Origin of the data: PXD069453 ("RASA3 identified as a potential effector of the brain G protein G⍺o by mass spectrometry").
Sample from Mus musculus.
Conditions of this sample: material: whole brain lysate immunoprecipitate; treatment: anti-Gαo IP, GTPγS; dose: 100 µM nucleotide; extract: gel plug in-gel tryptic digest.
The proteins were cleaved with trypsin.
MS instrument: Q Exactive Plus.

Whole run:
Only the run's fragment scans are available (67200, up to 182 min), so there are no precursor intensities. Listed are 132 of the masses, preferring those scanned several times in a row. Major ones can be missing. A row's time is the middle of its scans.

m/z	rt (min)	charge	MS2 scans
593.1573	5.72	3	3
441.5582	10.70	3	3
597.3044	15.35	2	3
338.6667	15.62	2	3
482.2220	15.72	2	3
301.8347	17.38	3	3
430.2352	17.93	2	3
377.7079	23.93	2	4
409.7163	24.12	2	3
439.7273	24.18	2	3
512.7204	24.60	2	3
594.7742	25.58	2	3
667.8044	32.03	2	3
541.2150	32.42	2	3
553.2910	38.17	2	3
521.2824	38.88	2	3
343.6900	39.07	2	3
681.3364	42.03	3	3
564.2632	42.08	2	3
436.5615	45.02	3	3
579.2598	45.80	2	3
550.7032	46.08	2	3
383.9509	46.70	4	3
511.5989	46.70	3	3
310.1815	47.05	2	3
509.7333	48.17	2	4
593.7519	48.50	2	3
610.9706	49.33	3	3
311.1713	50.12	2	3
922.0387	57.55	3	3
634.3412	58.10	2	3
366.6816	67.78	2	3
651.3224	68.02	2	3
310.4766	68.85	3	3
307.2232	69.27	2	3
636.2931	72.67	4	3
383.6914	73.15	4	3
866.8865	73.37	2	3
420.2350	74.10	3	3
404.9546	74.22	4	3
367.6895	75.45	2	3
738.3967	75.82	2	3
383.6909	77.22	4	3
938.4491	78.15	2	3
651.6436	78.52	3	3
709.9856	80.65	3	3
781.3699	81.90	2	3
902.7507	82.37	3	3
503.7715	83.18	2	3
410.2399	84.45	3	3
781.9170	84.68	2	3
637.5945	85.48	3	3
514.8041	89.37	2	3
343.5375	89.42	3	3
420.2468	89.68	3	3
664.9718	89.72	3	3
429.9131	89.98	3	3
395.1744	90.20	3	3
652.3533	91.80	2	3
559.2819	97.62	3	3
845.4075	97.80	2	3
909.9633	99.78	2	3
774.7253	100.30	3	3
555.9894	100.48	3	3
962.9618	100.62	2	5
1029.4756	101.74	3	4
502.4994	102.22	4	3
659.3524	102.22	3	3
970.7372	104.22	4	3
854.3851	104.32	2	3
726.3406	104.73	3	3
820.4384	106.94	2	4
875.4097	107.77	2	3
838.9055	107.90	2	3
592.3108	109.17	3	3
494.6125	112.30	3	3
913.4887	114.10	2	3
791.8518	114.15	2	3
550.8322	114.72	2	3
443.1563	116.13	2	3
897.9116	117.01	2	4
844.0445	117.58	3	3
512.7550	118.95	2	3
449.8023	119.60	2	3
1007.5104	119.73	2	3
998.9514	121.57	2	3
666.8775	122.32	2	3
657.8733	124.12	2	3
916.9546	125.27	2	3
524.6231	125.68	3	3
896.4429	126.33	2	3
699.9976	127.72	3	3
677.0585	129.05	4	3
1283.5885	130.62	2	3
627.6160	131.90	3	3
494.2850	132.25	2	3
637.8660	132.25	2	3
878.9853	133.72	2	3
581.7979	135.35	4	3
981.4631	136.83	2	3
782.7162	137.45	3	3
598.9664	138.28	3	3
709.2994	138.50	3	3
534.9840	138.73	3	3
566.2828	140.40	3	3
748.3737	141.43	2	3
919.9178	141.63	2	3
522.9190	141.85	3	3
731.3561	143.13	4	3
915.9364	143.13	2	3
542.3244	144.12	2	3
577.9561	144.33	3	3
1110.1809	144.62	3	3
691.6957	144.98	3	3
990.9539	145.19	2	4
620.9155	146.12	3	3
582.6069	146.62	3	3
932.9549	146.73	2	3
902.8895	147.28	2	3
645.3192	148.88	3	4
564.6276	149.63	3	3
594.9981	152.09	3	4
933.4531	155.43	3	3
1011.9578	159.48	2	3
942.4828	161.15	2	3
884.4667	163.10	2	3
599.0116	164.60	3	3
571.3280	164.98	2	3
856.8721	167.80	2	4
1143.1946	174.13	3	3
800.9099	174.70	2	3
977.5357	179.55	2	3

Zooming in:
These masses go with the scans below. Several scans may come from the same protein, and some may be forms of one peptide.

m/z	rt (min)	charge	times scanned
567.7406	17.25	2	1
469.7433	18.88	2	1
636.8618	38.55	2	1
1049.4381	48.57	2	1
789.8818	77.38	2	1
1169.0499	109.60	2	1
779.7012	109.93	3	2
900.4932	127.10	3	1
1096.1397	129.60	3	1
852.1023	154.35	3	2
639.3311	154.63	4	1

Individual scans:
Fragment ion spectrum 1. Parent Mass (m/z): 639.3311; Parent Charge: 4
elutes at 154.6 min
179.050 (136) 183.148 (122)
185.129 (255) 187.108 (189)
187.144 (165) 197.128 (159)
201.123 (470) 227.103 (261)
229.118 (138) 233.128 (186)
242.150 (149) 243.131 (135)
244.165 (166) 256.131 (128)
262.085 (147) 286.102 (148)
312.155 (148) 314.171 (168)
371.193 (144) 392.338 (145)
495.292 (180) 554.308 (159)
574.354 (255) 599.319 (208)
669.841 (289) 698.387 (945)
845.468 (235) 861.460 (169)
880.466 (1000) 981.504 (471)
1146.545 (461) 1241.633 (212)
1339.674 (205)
Leading candidate: ALQSLLESLTC[Carbamidomethyl]PPYTPTQHLER, probability 0.90
Assigned peaks: 554.308 = y4, 880.466 = y7, 981.504 = y8, 1241.633 = y10, 669.841 = y11^2+, 185.129 = b2, 495.292 = b5-H2O

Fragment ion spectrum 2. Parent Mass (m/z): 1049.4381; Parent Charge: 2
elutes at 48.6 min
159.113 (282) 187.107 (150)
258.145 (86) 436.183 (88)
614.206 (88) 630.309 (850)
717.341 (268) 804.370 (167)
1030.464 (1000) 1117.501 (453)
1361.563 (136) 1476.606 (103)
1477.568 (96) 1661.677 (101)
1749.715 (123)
Leading candidate: SVYSGQDDESPESSPEEQK, probability 0.99
Assigned peaks: 630.309 = y5, 717.341 = y6, 804.370 = y7, 1030.464 = y9, 1117.501 = y10, 1361.563 = y12, 1476.606 = y13, 1661.677 = y15, 187.107 = b2, 258.145 = y2-NH3, 159.113 = a2, 436.183 = internal YSGQ

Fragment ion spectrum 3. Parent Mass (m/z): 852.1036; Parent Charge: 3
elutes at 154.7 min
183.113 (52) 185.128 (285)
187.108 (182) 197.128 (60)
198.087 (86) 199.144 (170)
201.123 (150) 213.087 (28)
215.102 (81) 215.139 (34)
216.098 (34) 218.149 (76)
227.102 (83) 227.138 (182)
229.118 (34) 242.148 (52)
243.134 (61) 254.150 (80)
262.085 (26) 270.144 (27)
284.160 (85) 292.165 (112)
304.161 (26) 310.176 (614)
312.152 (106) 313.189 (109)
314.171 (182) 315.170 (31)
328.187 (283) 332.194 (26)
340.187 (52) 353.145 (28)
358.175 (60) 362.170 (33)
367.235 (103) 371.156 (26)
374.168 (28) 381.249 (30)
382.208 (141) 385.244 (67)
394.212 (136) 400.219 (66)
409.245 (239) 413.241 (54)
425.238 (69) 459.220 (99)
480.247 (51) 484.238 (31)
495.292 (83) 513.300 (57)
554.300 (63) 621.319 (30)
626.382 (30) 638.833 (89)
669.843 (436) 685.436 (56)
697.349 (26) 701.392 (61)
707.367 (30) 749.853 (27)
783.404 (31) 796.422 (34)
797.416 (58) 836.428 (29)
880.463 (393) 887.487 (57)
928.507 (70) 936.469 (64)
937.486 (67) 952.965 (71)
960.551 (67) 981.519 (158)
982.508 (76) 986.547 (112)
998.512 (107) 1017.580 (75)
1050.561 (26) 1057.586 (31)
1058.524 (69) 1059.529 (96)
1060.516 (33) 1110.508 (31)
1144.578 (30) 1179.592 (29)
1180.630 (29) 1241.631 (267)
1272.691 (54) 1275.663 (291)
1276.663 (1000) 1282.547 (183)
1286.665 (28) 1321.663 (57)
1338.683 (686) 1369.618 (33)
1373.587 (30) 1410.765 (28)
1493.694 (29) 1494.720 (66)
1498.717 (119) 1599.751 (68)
Same neutral mass as scan 1, at another charge and at about the same time. Shared peaks include that scan's b2, y4, y7, y8, y10 and y11^2+.
Leading candidate: ALQSLLESLTC[Carbamidomethyl]PPYTPTQHLER, probability 0.99
Assigned peaks: 304.161 = y2, 554.300 = y4, 783.404 = y6, 880.463 = y7, 981.519 = y8, 1144.578 = y9, 1241.631 = y10, 621.319 = y10^2+, 1338.683 = y11, 669.843 = y11^2+, 1498.717 = y12, 749.853 = y12^2+, 1599.751 = y13, 185.128 = b2, 313.189 = b3, 400.219 = b4, 513.300 = b5, 626.382 = b6, 1321.663 = y11-NH3, 382.208 = b4-H2O, 495.292 = b5-H2O, 1060.516 = b19-H2O^2+, 358.175 = internal PPY, 362.170 = internal PYT, 459.220 = internal PPYT

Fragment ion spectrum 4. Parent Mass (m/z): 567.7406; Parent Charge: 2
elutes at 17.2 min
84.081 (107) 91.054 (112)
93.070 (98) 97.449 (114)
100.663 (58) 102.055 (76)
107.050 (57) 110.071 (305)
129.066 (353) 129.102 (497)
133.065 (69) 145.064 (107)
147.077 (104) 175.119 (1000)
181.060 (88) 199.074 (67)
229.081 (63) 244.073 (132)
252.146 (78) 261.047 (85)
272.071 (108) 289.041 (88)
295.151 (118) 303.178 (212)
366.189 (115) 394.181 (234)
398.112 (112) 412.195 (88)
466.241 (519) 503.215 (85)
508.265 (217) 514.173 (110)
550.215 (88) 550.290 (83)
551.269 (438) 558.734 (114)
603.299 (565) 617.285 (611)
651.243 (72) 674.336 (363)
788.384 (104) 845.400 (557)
Leading candidate: EC[Carbamidomethyl]GNAHYQR, probability 0.99
Assigned peaks: 175.119 = y1, 303.178 = y2, 466.241 = y3, 603.299 = y4, 674.336 = y5, 788.384 = y6, 845.400 = y7, 503.215 = y8^2+, 272.071 = b2-H2O, 514.173 = b5-H2O, 102.055 = a1, 558.734 = precursor-H2O^2+, 110.071 = imm. H

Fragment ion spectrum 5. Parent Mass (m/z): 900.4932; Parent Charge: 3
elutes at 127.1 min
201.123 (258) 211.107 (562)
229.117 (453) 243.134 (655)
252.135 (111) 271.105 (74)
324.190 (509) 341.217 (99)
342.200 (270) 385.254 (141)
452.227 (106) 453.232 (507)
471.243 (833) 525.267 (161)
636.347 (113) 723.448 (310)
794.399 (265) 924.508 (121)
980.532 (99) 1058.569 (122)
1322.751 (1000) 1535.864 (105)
Leading candidate: [Acetyl]-SVIEIPTAPVDNVPSAESKPQIPIR, probability 0.40
Assigned peaks: 385.254 = y3, 723.448 = y6, 1058.569 = y20^2+, 229.117 = b2, 342.200 = b3, 471.243 = b4, 211.107 = b2-H2O, 324.190 = b3-H2O, 453.232 = b4-H2O, 201.123 = a2, 243.134 = internal IE, 525.267 = internal PVDNV

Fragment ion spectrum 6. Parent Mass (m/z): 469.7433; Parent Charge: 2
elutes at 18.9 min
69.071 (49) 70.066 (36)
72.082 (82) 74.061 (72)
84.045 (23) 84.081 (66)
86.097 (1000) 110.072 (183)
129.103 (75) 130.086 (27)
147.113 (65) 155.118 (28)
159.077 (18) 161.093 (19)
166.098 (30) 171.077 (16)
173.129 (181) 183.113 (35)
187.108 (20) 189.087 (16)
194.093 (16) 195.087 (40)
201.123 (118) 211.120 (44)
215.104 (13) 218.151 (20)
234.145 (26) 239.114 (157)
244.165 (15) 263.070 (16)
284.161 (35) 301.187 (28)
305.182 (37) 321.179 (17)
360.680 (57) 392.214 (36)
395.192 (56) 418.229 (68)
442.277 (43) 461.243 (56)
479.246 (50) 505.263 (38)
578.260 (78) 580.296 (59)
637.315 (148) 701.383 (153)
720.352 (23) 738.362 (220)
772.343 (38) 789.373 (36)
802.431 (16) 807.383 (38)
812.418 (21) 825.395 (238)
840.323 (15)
Leading candidate: ISTGTSSSAK, probability 0.99
Assigned peaks: 147.113 = y1, 218.151 = y2, 305.182 = y3, 392.214 = y4, 479.246 = y5, 580.296 = y6, 637.315 = y7, 738.362 = y8, 825.395 = y9, 201.123 = b2, 129.103 = y1-H2O, 130.086 = y1-NH3, 720.352 = y8-H2O, 360.680 = y8-H2O^2+, 807.383 = y9-H2O, 183.113 = b2-H2O, 284.161 = b3-H2O, 173.129 = a2, 159.077 = internal TG, 161.093 = internal ST-CO, 171.077 = internal ST-H2O, 189.087 = internal ST, 74.061 = imm. T, 84.081 = imm. K-NH3, 86.097 = imm. L/I

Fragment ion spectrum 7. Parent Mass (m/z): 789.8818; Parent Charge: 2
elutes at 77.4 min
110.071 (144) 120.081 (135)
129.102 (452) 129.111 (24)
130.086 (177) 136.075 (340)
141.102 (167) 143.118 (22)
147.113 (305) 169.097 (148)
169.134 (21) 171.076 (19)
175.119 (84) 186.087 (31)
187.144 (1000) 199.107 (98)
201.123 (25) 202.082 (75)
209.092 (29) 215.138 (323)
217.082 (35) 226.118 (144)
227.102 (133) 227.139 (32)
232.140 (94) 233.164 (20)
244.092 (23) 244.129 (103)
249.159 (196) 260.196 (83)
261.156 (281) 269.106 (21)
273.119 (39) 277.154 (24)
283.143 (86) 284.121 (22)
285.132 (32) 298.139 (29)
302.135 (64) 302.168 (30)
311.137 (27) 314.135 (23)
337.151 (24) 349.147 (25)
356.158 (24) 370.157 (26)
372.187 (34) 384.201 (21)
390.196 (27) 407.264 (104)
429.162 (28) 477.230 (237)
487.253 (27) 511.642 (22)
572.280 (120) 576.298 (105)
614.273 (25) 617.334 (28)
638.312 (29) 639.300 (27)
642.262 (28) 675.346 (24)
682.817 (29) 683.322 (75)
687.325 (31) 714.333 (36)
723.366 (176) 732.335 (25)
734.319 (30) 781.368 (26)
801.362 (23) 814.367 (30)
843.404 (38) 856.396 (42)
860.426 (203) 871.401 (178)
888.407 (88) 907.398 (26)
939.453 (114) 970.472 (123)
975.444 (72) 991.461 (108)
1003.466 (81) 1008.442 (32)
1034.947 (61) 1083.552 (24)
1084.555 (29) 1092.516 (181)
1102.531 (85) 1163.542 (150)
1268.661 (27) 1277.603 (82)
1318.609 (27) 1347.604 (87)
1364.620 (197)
Leading candidate: TLSNATMHFVSENK, probability 0.99
Assigned peaks: 147.113 = y1, 261.156 = y2, 390.196 = y3, 477.230 = y4, 576.298 = y5, 723.366 = y6, 860.426 = y7, 991.461 = y8, 1092.516 = y9, 1163.542 = y10, 1277.603 = y11, 639.300 = y11^2+, 1364.620 = y12, 682.817 = y12^2+, 215.138 = b2, 302.168 = b3, 487.253 = b5, 856.396 = b8, 1003.466 = b9, 1102.531 = b10, 1318.609 = b12, 129.102 = y1-H2O, 130.086 = y1-NH3, 244.129 = y2-NH3, 372.187 = y3-H2O, 843.404 = y7-NH3, 1347.604 = y12-NH3, 187.144 = a2, 781.368 = precursor-NH3^2+, 186.087 = internal NA, 201.123 = internal LS, 202.082 = internal SN, 217.082 = internal SE, 244.092 = internal EN, 269.106 = internal MH, 273.119 = internal SNA, 285.132 = internal HF, 384.201 = internal HFV, 110.071 = imm. H, 120.081 = imm. F

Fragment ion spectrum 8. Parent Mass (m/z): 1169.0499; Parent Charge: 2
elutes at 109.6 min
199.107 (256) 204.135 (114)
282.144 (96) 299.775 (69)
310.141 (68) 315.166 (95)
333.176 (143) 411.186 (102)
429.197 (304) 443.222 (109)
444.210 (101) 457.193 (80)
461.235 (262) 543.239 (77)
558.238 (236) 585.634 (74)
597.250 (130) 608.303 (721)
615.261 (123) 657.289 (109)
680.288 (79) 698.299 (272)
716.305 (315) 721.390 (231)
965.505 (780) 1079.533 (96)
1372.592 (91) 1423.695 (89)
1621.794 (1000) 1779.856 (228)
Leading candidate: TPTEEGTPTSEQNPFLFQEGK, probability 0.99
Assigned peaks: 204.135 = y2, 333.176 = y3, 461.235 = y4, 608.303 = y5, 721.390 = y6, 965.505 = y8, 1079.533 = y9, 1423.695 = y12, 1621.794 = y14, 1779.856 = y16, 199.107 = b2, 429.197 = b4, 558.238 = b5, 615.261 = b6, 716.305 = b7, 1372.592 = b13, 315.166 = y3-H2O, 443.222 = y4-H2O, 444.210 = y4-NH3, 282.144 = b3-H2O, 411.186 = b4-H2O, 597.250 = b6-H2O, 698.299 = b7-H2O, 457.193 = internal PTEE, 543.239 = internal PTSEQ

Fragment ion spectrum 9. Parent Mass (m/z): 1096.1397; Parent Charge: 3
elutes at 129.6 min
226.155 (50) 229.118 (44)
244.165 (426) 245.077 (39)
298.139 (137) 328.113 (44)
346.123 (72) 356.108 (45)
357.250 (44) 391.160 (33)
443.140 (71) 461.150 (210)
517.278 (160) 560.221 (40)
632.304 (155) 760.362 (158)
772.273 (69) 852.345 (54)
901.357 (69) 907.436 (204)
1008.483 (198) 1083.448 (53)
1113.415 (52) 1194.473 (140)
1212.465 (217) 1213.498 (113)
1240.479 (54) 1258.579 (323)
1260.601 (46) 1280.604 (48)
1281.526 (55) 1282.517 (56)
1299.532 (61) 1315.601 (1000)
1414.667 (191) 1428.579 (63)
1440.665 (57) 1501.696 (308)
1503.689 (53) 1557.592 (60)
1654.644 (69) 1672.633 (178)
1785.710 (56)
Leading candidate: ESESSDHPPM[Oxidation]VSEEDISVGYSTFQDC[Carbamidomethyl]LPK, probability 0.99
Assigned peaks: 244.165 = y2, 357.250 = y3, 517.278 = y4, 632.304 = y5, 760.362 = y6, 907.436 = y7, 1008.483 = y8, 1258.579 = y10, 1315.601 = y11, 1414.667 = y12, 1501.696 = y13, 346.123 = b3, 772.273 = b7, 1113.415 = b10, 1299.532 = b12, 1557.592 = b14, 1672.633 = b15, 1785.710 = b16, 226.155 = y2-H2O, 328.113 = b3-H2O, 1194.473 = b11-H2O, 229.118 = internal DI, 245.077 = internal ED, 391.160 = internal FQD, 461.150 = internal SEED

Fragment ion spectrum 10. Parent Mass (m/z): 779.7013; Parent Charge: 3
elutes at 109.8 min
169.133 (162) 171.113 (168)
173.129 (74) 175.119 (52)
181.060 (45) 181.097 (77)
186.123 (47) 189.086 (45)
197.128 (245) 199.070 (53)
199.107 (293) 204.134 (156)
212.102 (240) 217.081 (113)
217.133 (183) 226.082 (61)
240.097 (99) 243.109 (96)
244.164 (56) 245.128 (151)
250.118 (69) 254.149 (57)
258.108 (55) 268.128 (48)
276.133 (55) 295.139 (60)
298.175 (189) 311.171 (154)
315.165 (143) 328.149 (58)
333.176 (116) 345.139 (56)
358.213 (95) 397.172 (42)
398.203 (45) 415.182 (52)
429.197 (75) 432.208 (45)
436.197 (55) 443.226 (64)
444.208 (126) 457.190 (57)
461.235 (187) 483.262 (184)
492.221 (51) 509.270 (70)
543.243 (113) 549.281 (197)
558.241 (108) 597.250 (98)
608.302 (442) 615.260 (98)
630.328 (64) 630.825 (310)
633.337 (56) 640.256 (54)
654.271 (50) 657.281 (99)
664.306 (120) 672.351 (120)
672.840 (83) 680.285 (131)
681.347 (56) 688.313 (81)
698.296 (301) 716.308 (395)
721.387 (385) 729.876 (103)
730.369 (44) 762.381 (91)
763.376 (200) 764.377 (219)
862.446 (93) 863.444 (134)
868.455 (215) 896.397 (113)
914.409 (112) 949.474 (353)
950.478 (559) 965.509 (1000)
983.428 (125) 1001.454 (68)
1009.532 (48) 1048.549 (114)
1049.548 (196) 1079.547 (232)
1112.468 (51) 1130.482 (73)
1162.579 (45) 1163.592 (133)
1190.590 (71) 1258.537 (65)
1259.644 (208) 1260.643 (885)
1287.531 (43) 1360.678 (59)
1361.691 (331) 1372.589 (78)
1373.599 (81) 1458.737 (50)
Same neutral mass as scan 8, in a different charge state and at about the same time. Recurring here: that scan's b13, y2, y3, y4, y5, y6, y8 and y9.
Leading candidate: TPTEEGTPTSEQNPFLFQEGK, probability 0.98
Assigned peaks: 204.134 = y2, 333.176 = y3, 461.235 = y4, 608.302 = y5, 721.387 = y6, 868.455 = y7, 965.509 = y8, 483.262 = y8^2+, 1079.547 = y9, 199.107 = b2, 429.197 = b4, 558.241 = b5, 615.260 = b6, 716.308 = b7, 914.409 = b9, 1130.482 = b11, 1258.537 = b12, 1372.589 = b13, 186.123 = y2-H2O, 315.165 = y3-H2O, 443.226 = y4-H2O, 444.208 = y4-NH3, 1190.590 = y10-NH3, 181.097 = b2-H2O, 597.250 = b6-H2O, 698.296 = b7-H2O, 896.397 = b9-H2O, 983.428 = b10-H2O, 1112.468 = b11-H2O, 171.113 = a2, 688.313 = a7, 328.149 = internal PTE, 345.139 = internal SEQ, 358.213 = internal PFL, 415.182 = internal PTSE, 457.190 = internal PTEE, 543.243 = internal PTSEQ, 633.337 = internal PFLFQ, 657.281 = internal PTSEQN, 762.381 = internal PFLFQE, 1373.599 = b13 isotope
Looks chimeric with: VPTPNVSVVDLTC[Carbamidomethyl]R (2+, m/z 778.91): 175.119 = y1, 197.128 = b2, 298.175 = b3, 436.197 = y3, 509.270 = b5, 549.281 = y4, 664.306 = y5, 763.376 = y6, 862.446 = y7, 949.474 = y8, 1048.549 = y9, 1162.579 = y10, 1259.644 = y11, 1360.678 = y12

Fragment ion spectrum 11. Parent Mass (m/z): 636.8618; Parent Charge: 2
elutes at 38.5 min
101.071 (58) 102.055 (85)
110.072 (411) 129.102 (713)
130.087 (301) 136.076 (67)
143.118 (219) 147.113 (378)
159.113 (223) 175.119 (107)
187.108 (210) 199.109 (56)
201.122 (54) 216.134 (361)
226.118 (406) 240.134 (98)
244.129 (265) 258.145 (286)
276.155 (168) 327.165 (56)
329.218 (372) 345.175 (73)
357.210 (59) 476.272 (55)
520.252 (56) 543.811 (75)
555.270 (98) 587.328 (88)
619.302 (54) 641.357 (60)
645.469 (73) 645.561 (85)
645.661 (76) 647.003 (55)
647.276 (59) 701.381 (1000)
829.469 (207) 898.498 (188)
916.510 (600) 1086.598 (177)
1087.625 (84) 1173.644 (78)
Leading candidate: VSGISKPQTVEK, probability 0.99
Assigned peaks: 147.113 = y1, 276.155 = y2, 476.272 = y4, 701.381 = y6, 829.469 = y7, 916.510 = y8, 543.811 = y10^2+, 1173.644 = y11, 587.328 = y11^2+, 187.108 = b2, 244.129 = b3, 357.210 = b4, 898.498 = b9, 129.102 = y1-H2O, 130.087 = y1-NH3, 258.145 = y2-H2O, 226.118 = b3-H2O, 159.113 = a2, 216.134 = a3, 329.218 = a4, 201.122 = internal IS, 327.165 = internal PQT, 345.175 = internal SGIS, 101.071 = imm. Q, 102.055 = imm. E

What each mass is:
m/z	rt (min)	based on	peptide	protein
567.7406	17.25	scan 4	EC[Carbamidomethyl]GNAHYQR	Fkbp8
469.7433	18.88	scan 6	ISTGTSSSAK	Specc1l
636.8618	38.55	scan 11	VSGISKPQTVEK	Specc1l
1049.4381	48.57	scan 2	SVYSGQDDESPESSPEEQK	Ank2
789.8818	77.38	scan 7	TLSNATMHFVSENK	Cyria
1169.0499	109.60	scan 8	TPTEEGTPTSEQNPFLFQEGK	Ank2
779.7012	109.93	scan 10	TPTEEGTPTSEQNPFLFQEGK	Ank2
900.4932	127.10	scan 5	[Acetyl]-SVIEIPTAPVDNVPSAESKPQIPIR (only a guess)	Ank2, if the peptide is right
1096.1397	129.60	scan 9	ESESSDHPPM[Oxidation]VSEEDISVGYSTFQDC[Carbamidomethyl]LPK	Ank2
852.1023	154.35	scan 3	ALQSLLESLTC[Carbamidomethyl]PPYTPTQHLER	Cyria
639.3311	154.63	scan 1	ALQSLLESLTC[Carbamidomethyl]PPYTPTQHLER	Cyria

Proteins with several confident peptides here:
- Scans 1, 3 and 7: 2 peptides of CYFIP-related Rac1 interactor A (Cyria, Q8BHZ0). These scans cover residues 102-123 and 199-212 of its 323 residues.
- Scans 2, 8, 9 and 10: 3 peptides of Ankyrin-2 (Ank2, Q8C8R3). These scans cover residues 3044-3064, 3217-3235 and 3653-3681 of its 3898 residues. Scan 5 may belong here too.
- Scans 6 and 11: 2 peptides of Cytospin-A (Specc1l, Q2KN98). These scans cover residues 14-25 and 100-109 of its 1118 residues.